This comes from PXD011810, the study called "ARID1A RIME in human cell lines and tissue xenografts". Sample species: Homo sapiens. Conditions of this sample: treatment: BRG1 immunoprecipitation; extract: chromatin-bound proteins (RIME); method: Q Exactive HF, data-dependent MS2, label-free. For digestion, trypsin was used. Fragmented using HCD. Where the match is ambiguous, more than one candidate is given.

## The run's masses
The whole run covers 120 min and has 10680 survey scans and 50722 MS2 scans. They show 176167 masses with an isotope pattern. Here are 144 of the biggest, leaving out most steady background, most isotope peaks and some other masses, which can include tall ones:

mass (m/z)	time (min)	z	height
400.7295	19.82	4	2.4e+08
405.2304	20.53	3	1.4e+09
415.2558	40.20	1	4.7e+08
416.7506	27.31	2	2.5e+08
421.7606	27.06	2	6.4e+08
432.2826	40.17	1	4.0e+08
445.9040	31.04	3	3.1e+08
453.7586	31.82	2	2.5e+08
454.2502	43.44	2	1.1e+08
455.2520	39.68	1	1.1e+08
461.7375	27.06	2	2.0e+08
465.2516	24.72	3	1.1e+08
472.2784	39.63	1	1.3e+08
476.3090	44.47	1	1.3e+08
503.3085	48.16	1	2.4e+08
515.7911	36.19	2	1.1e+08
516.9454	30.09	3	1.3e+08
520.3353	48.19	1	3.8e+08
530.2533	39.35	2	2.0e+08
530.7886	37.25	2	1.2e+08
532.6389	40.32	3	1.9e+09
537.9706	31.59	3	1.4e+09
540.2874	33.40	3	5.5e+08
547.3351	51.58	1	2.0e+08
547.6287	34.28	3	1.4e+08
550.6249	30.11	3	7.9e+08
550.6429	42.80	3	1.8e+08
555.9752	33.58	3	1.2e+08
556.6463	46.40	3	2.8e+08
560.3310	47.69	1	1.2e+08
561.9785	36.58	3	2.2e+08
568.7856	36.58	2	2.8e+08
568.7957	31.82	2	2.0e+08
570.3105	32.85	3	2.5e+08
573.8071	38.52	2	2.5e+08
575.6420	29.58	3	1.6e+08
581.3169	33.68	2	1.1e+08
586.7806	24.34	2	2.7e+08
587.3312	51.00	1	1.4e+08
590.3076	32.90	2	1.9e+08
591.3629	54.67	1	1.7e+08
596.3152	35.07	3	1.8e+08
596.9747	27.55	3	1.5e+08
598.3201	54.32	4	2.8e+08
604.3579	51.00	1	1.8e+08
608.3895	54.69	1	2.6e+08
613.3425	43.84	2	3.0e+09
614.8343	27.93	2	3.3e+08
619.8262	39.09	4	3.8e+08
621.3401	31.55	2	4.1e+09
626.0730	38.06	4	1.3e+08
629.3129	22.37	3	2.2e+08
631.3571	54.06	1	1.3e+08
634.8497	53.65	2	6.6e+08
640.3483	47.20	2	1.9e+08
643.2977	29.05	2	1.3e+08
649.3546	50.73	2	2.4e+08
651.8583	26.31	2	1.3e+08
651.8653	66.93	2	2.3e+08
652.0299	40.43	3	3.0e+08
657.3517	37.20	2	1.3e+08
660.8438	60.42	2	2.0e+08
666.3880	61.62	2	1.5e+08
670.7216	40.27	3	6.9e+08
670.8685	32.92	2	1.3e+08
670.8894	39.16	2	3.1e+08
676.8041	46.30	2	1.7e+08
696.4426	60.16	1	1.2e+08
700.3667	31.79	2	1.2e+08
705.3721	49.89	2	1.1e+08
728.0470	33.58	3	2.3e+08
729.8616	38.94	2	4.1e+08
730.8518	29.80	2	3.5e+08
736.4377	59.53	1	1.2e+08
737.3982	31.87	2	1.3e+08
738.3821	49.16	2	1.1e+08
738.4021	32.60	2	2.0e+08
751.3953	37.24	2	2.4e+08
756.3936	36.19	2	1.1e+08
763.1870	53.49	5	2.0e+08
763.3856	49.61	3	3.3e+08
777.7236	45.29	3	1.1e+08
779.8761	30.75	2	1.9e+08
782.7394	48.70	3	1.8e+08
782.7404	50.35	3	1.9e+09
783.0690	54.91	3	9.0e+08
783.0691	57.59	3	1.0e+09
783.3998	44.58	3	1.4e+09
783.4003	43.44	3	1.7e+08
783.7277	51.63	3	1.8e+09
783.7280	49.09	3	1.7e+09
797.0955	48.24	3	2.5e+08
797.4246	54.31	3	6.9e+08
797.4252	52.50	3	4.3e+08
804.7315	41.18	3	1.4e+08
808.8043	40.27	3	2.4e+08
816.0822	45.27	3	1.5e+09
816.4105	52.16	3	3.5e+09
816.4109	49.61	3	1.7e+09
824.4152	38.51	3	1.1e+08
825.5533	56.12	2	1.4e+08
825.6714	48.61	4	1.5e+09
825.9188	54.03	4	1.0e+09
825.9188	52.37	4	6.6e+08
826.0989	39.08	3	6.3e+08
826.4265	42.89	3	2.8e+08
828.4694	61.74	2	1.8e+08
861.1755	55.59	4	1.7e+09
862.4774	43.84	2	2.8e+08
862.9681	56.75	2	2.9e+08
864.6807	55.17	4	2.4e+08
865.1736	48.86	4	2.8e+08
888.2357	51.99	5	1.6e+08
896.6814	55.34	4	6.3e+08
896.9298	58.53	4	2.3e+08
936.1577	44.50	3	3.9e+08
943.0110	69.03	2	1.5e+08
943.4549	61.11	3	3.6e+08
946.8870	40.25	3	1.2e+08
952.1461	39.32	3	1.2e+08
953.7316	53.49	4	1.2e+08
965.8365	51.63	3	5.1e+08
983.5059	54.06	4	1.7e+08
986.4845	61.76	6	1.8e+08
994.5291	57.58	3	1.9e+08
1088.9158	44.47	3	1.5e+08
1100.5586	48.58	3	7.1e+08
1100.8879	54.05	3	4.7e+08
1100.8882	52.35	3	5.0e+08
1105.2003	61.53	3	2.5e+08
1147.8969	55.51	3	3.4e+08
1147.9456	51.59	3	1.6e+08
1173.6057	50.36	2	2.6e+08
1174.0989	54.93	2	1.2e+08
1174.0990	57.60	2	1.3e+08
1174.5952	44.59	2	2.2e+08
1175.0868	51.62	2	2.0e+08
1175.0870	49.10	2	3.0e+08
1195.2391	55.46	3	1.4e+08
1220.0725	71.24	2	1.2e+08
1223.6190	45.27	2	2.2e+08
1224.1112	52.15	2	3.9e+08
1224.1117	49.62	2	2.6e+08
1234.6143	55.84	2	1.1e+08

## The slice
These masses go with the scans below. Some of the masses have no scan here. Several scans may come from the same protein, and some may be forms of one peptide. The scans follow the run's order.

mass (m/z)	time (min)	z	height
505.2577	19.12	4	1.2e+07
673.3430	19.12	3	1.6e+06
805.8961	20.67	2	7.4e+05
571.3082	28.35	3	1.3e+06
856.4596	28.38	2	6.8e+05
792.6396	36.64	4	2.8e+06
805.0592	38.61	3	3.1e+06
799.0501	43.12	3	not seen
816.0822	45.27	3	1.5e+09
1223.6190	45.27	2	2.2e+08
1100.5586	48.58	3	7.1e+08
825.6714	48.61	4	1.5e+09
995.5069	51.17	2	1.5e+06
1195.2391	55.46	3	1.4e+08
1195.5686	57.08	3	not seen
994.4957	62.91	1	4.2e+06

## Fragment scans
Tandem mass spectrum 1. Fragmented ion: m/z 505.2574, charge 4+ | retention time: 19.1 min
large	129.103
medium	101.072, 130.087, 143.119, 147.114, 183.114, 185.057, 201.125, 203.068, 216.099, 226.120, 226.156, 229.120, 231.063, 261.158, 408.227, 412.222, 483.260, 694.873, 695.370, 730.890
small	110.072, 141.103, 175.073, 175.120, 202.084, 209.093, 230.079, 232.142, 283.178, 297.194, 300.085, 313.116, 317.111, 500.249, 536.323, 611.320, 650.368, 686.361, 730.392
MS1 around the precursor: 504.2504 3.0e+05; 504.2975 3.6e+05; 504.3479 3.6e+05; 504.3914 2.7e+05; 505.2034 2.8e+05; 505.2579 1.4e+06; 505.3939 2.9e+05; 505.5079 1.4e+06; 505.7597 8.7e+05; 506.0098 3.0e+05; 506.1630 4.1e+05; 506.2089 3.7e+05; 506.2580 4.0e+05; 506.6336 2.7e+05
Fragment annotation: 147.114 -> y1 +K, 261.158 -> y2 +N, 408.227 -> y3 +F, 536.323 -> y4 +K, 650.368 -> y5 +N, 694.873 -> y12++, 730.392 -> y13++ +A, 229.120 -> b2 +LN[Deamidated], 129.103 -> y1-H2O, 130.087 -> y1-NH3, 686.361 -> y12-NH3++, 201.125 -> a2, 297.194 -> int(APK), 412.222 -> int(PKAD), 483.260 -> int(PKADA), 611.320 -> int(PKADAQ), 101.072 -> imm(Q), 695.370 -> y12++ 13C, 730.890 -> y13++ 13C
Candidate: LN[Deamidated]DSQAPKADAQQNKFNK
Est. probability: 90%
Source protein: Immunoglobulin G-binding protein A (spa, P38507, Staphylococcus aureus), a common contaminant

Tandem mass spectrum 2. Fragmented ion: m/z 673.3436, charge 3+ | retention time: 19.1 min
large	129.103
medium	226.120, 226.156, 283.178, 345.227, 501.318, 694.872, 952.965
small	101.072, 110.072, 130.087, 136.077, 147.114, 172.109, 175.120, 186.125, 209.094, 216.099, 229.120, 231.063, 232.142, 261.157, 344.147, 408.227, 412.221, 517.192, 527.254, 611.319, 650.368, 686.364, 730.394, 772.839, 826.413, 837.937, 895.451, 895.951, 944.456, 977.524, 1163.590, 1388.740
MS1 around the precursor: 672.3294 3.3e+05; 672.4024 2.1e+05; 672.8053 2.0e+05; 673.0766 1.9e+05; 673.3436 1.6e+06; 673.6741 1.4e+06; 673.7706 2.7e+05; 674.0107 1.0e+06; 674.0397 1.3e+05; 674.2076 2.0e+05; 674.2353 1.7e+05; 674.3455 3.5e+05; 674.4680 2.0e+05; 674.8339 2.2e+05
The same neutral mass as scan 1, at another charge and at about the same time. The peaks in common include scan 1's b2, y1, y2, y3, y5, y12++ and y13++.
Fragment annotation: 147.114 -> y1 +K, 261.157 -> y2 +N, 408.227 -> y3 +F, 650.368 -> y5 +NK, 977.524 -> y8 +AQQ, 1163.590 -> y10 +AD, 1388.740 -> y12 +PK, 694.872 -> y12++, 730.394 -> y13++ +A, 837.937 -> y15++ +SQ, 895.451 -> y16++ +D, 952.965 -> y17++ +N[Deamidated], 229.120 -> b2 +LN[Deamidated], 344.147 -> b3 +D, 129.103 -> y1-H2O, 130.087 -> y1-NH3, 686.364 -> y12-NH3++, 944.456 -> y17-NH3++, 412.221 -> int(PKAD), 611.319 -> int(PKADAQ), 101.072 -> imm(Q), 895.951 -> y16++ 13C
Candidate: LN[Deamidated]DSQAPKADAQQNKFNK
Est. probability: 99%
Source protein: Immunoglobulin G-binding protein A (spa, P38507, Staphylococcus aureus), a common contaminant

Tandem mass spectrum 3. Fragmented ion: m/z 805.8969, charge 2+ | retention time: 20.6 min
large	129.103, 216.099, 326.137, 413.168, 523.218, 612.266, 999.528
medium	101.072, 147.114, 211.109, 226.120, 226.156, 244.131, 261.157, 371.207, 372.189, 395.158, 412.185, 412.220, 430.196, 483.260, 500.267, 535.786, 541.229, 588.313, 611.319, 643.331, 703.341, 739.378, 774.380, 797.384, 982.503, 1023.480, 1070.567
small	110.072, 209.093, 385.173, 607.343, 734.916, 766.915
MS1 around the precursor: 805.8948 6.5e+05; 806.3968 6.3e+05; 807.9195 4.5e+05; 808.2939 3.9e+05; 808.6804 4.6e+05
Fragment annotation: 147.114 -> y1 +K, 261.157 -> y2 +N, 588.313 -> y5 +AQQ, 703.341 -> y6 +D, 774.380 -> y7 +A, 999.528 -> y9 +PK, 500.267 -> y9++, 1070.567 -> y10 +A, 535.786 -> y10++, 643.331 -> y12++ +SQ, 211.109 -> b2 +LN[Ammonia-loss], 326.137 -> b3 +D, 413.168 -> b4 +S, 541.229 -> b5 +Q, 612.266 -> b6 +A, 1023.480 -> b10, 129.103 -> y1-H2O, 244.131 -> y2-NH3, 371.207 -> y3-H2O, 372.189 -> y3-NH3, 982.503 -> y9-NH3, 395.158 -> b4-H2O, 523.218 -> b5-H2O, 385.173 -> a4, 797.384 -> precursor-NH3++, 216.099 -> int(SQ), 226.156 -> int(PK), 412.220 -> int(PKAD), 483.260 -> int(PKADA), 611.319 -> int(PKADAQ), 101.072 -> imm(Q)
Candidate: LN[Ammonia-loss]DSQAPKADAQQNK
Est. probability: 75%
Source protein: Immunoglobulin G-binding protein A (spa, P38507, Staphylococcus aureus), a common contaminant, if the peptide is right

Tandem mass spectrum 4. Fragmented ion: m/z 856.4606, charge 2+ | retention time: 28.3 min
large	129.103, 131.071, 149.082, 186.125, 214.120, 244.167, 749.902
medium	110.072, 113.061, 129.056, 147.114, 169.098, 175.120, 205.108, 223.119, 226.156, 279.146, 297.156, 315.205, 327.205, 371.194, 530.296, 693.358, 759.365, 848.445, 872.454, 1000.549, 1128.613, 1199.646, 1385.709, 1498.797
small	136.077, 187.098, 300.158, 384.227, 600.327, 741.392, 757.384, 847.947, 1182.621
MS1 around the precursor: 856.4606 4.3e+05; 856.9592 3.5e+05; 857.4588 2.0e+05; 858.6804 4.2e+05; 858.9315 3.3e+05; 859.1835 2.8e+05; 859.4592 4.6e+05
Fragment annotation: 147.114 -> y1 +K, 244.167 -> y2 +P, 315.205 -> y3 +A, 530.296 -> y5 +SQ, 759.365 -> y7 +ND, 872.454 -> y8 +L, 1000.549 -> y9 +K, 1128.613 -> y10 +Q, 1199.646 -> y11 +A, 600.327 -> y11++, 1385.709 -> y13 +GE, 693.358 -> y13++, 1498.797 -> y14 +L, 749.902 -> y14++, 214.120 -> b2 +NV, 327.205 -> b3 +L, 384.227 -> b4 +G, 1182.621 -> b11, 129.103 -> y1-H2O, 226.156 -> y2-H2O, 741.392 -> y14-NH3++, 186.125 -> a2, 847.947 -> precursor-NH3++, 169.098 -> int(AP), 297.156 -> int(QAP), 300.158 -> int(LGE), 371.194 -> int(LGEA), 848.445 -> precursor-NH3++ 13C
Candidate: NVLGEAQKLNDSQAPK
Est. probability: 99%
Source protein: Immunoglobulin G-binding protein A (spa, P38507, Staphylococcus aureus), a common contaminant

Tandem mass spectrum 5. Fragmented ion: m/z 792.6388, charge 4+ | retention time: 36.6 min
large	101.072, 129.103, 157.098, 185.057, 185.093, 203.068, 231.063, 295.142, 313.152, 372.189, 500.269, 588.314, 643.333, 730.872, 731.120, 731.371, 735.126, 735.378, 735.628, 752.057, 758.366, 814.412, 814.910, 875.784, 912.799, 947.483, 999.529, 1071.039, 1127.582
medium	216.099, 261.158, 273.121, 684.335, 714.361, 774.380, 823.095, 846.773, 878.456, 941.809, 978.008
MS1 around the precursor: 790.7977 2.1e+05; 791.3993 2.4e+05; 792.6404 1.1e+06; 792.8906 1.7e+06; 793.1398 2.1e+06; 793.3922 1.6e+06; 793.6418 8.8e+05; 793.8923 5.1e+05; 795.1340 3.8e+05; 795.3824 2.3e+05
Fragment annotation: 261.158 -> y2 +NK, 588.314 -> y5 +AQQ, 774.380 -> y7 +AD, 999.529 -> y9 +PK, 500.269 -> y9++, 643.333 -> y12++ +SQA, 814.412 -> y15++ +LND, 878.456 -> y16++ +K, 978.008 -> y18++ +AQ, 1071.039 -> y20++ +GE, 714.361 -> y20+++, 1127.582 -> y21++ +L, 752.057 -> y21+++, 823.095 -> y23+++ +NV, 846.773 -> y24+++ +A, 875.784 -> y25+++ +S, 947.483 -> y27+++ +SQ, 735.126 -> y28++++ +P, 231.063 -> b2 +DD, 129.103 -> y1-H2O, 372.189 -> y3-NH3, 203.068 -> a2, 157.098 -> int(PS-CO), 185.093 -> int(PS), 216.099 -> int(SQ), 273.121 -> int(SAN), 295.142 -> int(PSQ-H2O), 313.152 -> int(PSQ), 101.072 -> imm(Q), 735.378 -> y28++++ 13C, 735.628 -> y28++++ 13C2, 814.910 -> y15++ 13C
Candidate: DDPSQSANVLGEAQKLNDSQAPKADAQQNK
Est. probability: 99%
Source protein: Immunoglobulin G-binding protein A (spa, P38507, Staphylococcus aureus), a common contaminant

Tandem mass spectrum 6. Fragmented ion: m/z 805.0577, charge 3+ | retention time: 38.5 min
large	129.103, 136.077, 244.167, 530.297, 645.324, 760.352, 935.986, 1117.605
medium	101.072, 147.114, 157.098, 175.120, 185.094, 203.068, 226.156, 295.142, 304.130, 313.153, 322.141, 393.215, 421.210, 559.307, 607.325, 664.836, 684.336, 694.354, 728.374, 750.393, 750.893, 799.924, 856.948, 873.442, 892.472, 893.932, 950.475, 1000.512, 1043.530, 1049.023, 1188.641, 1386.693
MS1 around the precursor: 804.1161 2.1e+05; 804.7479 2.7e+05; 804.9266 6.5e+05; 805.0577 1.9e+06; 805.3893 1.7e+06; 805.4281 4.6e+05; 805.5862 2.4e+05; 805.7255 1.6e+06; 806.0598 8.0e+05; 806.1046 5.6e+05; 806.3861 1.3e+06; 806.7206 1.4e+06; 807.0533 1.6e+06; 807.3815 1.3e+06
Against scan 4, the neutral mass is about 701.24 Da heavier. Shared peaks include scan 4's y1, y2 and y5.
Fragment annotation: 147.114 -> y1 +K, 244.167 -> y2 +P, 530.297 -> y5 +SQA, 645.324 -> y6 +D, 760.352 -> y7 +N[Deamidated], 873.442 -> y8 +L, 1386.693 -> y13, 750.393 -> y14++ +L, 799.924 -> y15++ +V, 856.948 -> y16++ +N, 892.472 -> y17++ +A, 935.986 -> y18++ +S, 1043.530 -> y20++ +SQ, 728.374 -> y21+++ +P, 129.103 -> y1-H2O, 226.156 -> y2-H2O, 203.068 -> a2, 295.142 -> int(PSQ-H2O), 313.153 -> int(PSQ), 101.072 -> imm(Q), 750.893 -> y14++ 13C
Candidate: DDPSQSANVLGEAQKLN[Deamidated]DSQAPK
Est. probability: 99%
Source protein: Immunoglobulin G-binding protein A (spa, P38507, Staphylococcus aureus), a common contaminant

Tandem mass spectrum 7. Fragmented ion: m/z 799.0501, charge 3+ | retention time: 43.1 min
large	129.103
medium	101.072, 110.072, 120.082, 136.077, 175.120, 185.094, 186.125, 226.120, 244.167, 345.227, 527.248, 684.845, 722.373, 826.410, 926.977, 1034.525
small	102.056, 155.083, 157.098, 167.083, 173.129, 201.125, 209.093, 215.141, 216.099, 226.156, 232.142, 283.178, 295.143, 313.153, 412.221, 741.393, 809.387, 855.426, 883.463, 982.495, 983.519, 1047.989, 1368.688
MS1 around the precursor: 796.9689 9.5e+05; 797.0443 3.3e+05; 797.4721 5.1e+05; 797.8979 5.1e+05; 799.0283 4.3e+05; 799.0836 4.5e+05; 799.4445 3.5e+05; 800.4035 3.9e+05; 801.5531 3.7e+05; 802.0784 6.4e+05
Fragment annotation: 244.167 -> y2 +PK, 855.426 -> y8, 983.519 -> y9 +K, 1368.688 -> y13, 684.845 -> y13++, 741.393 -> y14++ +L, 883.463 -> y17++ +ANV, 926.977 -> y18++ +S, 1034.525 -> y20++ +SQ, 722.373 -> y21+++ +P, 129.103 -> y1-H2O, 226.156 -> y2-H2O, 982.495 -> y19-NH3++, 295.143 -> int(PSQ-H2O), 313.153 -> int(PSQ), 101.072 -> imm(Q), 102.056 -> imm(E)
Candidate: DDPSQSANVLGEAQKLN[Ammonia-loss]DSQAPK
Est. probability: 20%
Competing matches: DDPSQSANVLGEAQKLNDSQ[Ammonia-loss]APK (prob. 15%)
Source protein: Immunoglobulin G-binding protein A (spa, P38507, Staphylococcus aureus), a common contaminant, if the peptide is right

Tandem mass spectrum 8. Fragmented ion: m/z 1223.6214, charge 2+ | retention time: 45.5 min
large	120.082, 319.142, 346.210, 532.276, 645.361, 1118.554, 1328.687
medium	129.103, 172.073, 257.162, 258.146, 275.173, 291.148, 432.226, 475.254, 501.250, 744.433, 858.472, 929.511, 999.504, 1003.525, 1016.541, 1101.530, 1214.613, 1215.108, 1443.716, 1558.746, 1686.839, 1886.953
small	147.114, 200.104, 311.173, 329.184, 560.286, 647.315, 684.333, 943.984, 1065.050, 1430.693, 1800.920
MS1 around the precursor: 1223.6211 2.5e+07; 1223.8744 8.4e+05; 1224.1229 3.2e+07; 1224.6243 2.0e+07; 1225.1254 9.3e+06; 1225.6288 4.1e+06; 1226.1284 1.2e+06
Fragment annotation: 147.114 -> y1 +K, 275.173 -> y2 +Q, 346.210 -> y3 +A, 475.254 -> y4 +E, 532.276 -> y5 +G, 645.361 -> y6 +L, 744.433 -> y7 +V, 858.472 -> y8 +N, 929.511 -> y9 +A, 1016.541 -> y10 +S, 1328.687 -> y13 +PSQ, 1443.716 -> y14 +D, 1558.746 -> y15 +D, 1686.839 -> y16 +K, 1886.953 -> y18 +SL, 943.984 -> y18++, 172.073 -> b2 +NG, 319.142 -> b3 +F, 432.226 -> b4 +I, 560.286 -> b5 +Q, 647.315 -> b6 +S, 1003.525 -> b9 +LKD, 1118.554 -> b10 +D, 1430.693 -> b13 +PSQ, 129.103 -> y1-H2O, 257.162 -> y2-H2O, 258.146 -> y2-NH3, 329.184 -> y3-NH3, 1101.530 -> b10-NH3, 291.148 -> a3, 1214.613 -> precursor-H2O++, 1215.108 -> precursor-NH3++, 200.104 -> int(AQ), 120.082 -> imm(F)
Candidate: NGFIQSLKDDPSQSANVLGEAQK
Est. probability: 99%
Source protein: Immunoglobulin G-binding protein A (spa, P38507, Staphylococcus aureus), a common contaminant

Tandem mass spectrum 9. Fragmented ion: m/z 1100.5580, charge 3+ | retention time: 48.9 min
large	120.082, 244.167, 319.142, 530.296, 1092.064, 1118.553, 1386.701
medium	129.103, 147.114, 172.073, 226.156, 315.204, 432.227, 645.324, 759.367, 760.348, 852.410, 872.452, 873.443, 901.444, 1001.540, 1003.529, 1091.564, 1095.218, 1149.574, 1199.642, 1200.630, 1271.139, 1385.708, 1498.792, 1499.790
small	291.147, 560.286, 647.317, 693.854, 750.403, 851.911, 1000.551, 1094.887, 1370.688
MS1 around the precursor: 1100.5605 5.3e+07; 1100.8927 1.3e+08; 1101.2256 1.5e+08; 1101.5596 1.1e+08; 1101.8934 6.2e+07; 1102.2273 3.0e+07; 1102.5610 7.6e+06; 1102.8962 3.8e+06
Compared with scan 8, the neutral mass is about 853.42 Da heavier. Shared peaks include that scan's b2, b3, b4, b5, b6, b9, b10 and y1. Moved by the same mass, divided by the ion's charge: that scan's y3 to 1199.642 (y11 here), y5 to 1385.708 (y13 here), y6 to 1498.792 (y14 here), y18++ to 1370.688 (y26++ here).
Fragment annotation: 147.114 -> y1 +K, 244.167 -> y2 +P, 315.204 -> y3 +A, 530.296 -> y5 +SQ, 645.324 -> y6 +D, 759.367 -> y7 +N, 872.452 -> y8 +L, 1000.551 -> y9 +K, 1199.642 -> y11 +AQ, 1385.708 -> y13 +GE, 1498.792 -> y14 +L, 1091.564 -> y21++, 1370.688 -> y26++, 172.073 -> b2 +NG, 319.142 -> b3 +F, 432.227 -> b4 +I, 560.286 -> b5 +Q, 647.317 -> b6 +S, 1003.529 -> b9 +LKD, 1118.553 -> b10 +D, 851.911 -> b16++, 901.444 -> b17++ +V, 129.103 -> y1-H2O, 226.156 -> y2-H2O, 291.147 -> a3, 1094.887 -> precursor-NH3+++, 120.082 -> imm(F), 852.410 -> b16++ 13C, 1092.064 -> y21++ 13C, 1095.218 -> precursor-NH3+++ 13C, 1386.701 -> y13 13C, 1499.790 -> y14 13C
Candidate: NGFIQSLKDDPSQSANVLGEAQKLNDSQAPK
Est. probability: 99%
Source protein: Immunoglobulin G-binding protein A (spa, P38507, Staphylococcus aureus), a common contaminant

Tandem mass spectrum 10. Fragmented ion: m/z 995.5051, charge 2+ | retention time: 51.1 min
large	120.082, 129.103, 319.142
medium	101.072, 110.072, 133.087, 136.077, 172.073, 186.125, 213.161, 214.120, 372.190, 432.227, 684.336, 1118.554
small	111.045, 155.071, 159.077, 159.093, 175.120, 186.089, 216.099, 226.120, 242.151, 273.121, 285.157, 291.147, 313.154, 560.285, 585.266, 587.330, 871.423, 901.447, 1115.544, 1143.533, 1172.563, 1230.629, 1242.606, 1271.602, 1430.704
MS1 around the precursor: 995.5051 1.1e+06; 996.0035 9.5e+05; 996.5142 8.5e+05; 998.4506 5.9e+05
Compared with scan 8, this peptide measures about 456.23 Da lighter. The peaks in common include that scan's b2, b3, b4, b5, b10 and b13.
Fragment annotation: 172.073 -> b2 +NG, 319.142 -> b3 +F, 432.227 -> b4 +I, 560.285 -> b5 +Q, 1118.554 -> b10, 1430.704 -> b13 +PSQ, 901.447 -> b17++, 291.147 -> a3, 159.077 -> int(SA), 186.089 -> int(AN), 186.125 -> int(NV-CO), 213.161 -> int(VL), 214.120 -> int(NV), 216.099 -> int(QS), 242.151 -> int(IQ), 273.121 -> int(SAN), 285.157 -> int(ANV), 313.154 -> int(PSQ), 372.190 -> int(SANV), 585.266 -> int(PSQSAN), 101.072 -> imm(Q), 120.082 -> imm(F)
Candidate: NGFIQSLKDDPSQSANVLG
Est. probability: 85%
Source protein: Immunoglobulin G-binding protein A (spa, P38507, Staphylococcus aureus), a common contaminant

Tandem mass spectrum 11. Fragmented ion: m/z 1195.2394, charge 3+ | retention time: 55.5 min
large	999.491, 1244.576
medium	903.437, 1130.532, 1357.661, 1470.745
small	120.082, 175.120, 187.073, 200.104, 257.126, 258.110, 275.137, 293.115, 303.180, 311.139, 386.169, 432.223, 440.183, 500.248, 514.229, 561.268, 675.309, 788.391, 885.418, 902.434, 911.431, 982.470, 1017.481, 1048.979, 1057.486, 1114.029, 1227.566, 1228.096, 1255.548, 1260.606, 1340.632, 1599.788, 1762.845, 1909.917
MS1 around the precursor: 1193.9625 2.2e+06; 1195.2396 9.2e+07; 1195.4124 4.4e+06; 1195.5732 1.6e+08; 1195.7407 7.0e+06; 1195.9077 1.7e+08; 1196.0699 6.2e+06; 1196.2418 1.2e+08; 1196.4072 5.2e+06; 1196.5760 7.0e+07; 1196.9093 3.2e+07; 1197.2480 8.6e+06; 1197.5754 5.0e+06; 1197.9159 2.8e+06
Fragment annotation: 175.120 -> y1 +R, 303.180 -> y2 +Q, 432.223 -> y3 +E, 561.268 -> y4 +E, 675.309 -> y5 +N, 788.391 -> y6 +L, 902.434 -> y7 +N, 999.491 -> y8 +P, 500.248 -> y8++, 1130.532 -> y9 +M, 1244.576 -> y10 +N, 1357.661 -> y11 +L, 1470.745 -> y12 +I, 1599.788 -> y13 +E, 1762.845 -> y14 +Y, 1909.917 -> y15 +F, 187.073 -> b2 +AD, 258.110 -> b3 +A, 386.169 -> b4 +Q, 514.229 -> b5 +Q, 903.437 -> b8 +NKF, 1017.481 -> b9 +N, 1260.606 -> b11 +KD, 911.431 -> b16++, 1057.486 -> b18++ +YE, 1114.029 -> b19++ +I, 982.470 -> y8-NH3, 1340.632 -> y11-NH3, 885.418 -> b8-H2O, 1048.979 -> b18-NH3++, 200.104 -> int(AQ), 257.126 -> int(QQ), 293.115 -> int(YE), 311.139 -> int(FY), 440.183 -> int(FYE), 120.082 -> imm(F)
Candidate: ADAQQNKFNKDQQSAFYEILNMPNLNEEQR
Est. probability: 99%
Source protein: Immunoglobulin G-binding protein A (spa, P38507, Staphylococcus aureus), a common contaminant

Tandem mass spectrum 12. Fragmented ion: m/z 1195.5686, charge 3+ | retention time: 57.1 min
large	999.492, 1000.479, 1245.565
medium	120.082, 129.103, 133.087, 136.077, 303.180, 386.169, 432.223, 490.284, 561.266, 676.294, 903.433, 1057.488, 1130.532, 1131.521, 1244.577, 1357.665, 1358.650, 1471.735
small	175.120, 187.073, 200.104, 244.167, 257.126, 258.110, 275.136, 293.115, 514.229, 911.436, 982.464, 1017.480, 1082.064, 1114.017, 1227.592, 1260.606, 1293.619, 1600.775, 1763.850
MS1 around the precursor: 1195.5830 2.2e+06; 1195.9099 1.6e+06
Relative to scan 11, the neutral mass is about 0.99 Da heavier. The peaks in common include that scan's b9, b11, b16++, b18++, y1, y2, y3 and y4. Shifted by that mass: that scan's y5 to 676.294, y8 to 1000.479, y9 to 1131.521, y10 to 1245.565, y11 to 1358.650.
Fragment annotation: 175.120 -> y1 +R, 303.180 -> y2 +Q, 432.223 -> y3 +E, 561.266 -> y4 +E, 676.294 -> y5 +N[Deamidated], 1000.479 -> y8 +PNL, 1131.521 -> y9 +M, 1245.565 -> y10 +N, 1358.650 -> y11 +L, 1471.735 -> y12 +I, 1600.775 -> y13 +E, 1763.850 -> y14 +Y, 187.073 -> b2 +AD, 258.110 -> b3 +A, 386.169 -> b4 +Q, 514.229 -> b5 +Q, 903.433 -> b8 +NKF, 1017.480 -> b9 +N, 1260.606 -> b11 +KD, 911.436 -> b16++, 1057.488 -> b18++ +YE, 1227.592 -> b21++ +ILN, 982.464 -> y8-H2O, 200.104 -> int(AQ), 257.126 -> int(QQ), 293.115 -> int(YE), 120.082 -> imm(F), 136.077 -> imm(Y)
Candidate: ADAQQNKFNKDQQSAFYEILNMPNLN[Deamidated]EEQR
Est. probability: 95%
Source protein: Immunoglobulin G-binding protein A (spa, P38507, Staphylococcus aureus), a common contaminant

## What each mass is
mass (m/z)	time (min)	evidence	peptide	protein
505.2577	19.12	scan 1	LN[Deamidated]DSQAPKADAQQNKFNK	spa of Staphylococcus aureus, a contaminant
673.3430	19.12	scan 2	LN[Deamidated]DSQAPKADAQQNKFNK	spa of Staphylococcus aureus, a contaminant
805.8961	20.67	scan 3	LN[Ammonia-loss]DSQAPKADAQQNK (uncertain)	spa of Staphylococcus aureus, a contaminant, if the peptide is right
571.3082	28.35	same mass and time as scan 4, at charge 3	NVLGEAQKLNDSQAPK	spa of Staphylococcus aureus, a contaminant
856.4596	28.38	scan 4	NVLGEAQKLNDSQAPK	spa of Staphylococcus aureus, a contaminant
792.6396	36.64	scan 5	DDPSQSANVLGEAQKLNDSQAPKADAQQNK	spa of Staphylococcus aureus, a contaminant
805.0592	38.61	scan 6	DDPSQSANVLGEAQKLN[Deamidated]DSQAPK	spa of Staphylococcus aureus, a contaminant
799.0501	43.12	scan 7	DDPSQSANVLGEAQKLN[Ammonia-loss]DSQAPK (only a guess)	spa of Staphylococcus aureus, a contaminant, if the peptide is right
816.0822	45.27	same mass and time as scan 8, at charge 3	NGFIQSLKDDPSQSANVLGEAQK	spa of Staphylococcus aureus, a contaminant
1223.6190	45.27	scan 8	NGFIQSLKDDPSQSANVLGEAQK	spa of Staphylococcus aureus, a contaminant
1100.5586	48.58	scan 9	NGFIQSLKDDPSQSANVLGEAQKLNDSQAPK	spa of Staphylococcus aureus, a contaminant
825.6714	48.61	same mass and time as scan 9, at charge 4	NGFIQSLKDDPSQSANVLGEAQKLNDSQAPK	spa of Staphylococcus aureus, a contaminant
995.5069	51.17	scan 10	NGFIQSLKDDPSQSANVLG	spa of Staphylococcus aureus, a contaminant
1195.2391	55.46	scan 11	ADAQQNKFNKDQQSAFYEILNMPNLNEEQR	spa of Staphylococcus aureus, a contaminant
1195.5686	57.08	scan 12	ADAQQNKFNKDQQSAFYEILNMPNLN[Deamidated]EEQR	spa of Staphylococcus aureus, a contaminant
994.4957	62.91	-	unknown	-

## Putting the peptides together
- Scans 1, 2, 4, 5, 6, 8, 9, 10, 11 and 12: 8 peptides of Immunoglobulin G-binding protein A (spa, P38507, Staphylococcus aureus), a common contaminant. These scans cover residues 62-122 of its 508 residues. Scans 3 and 7 may belong here too.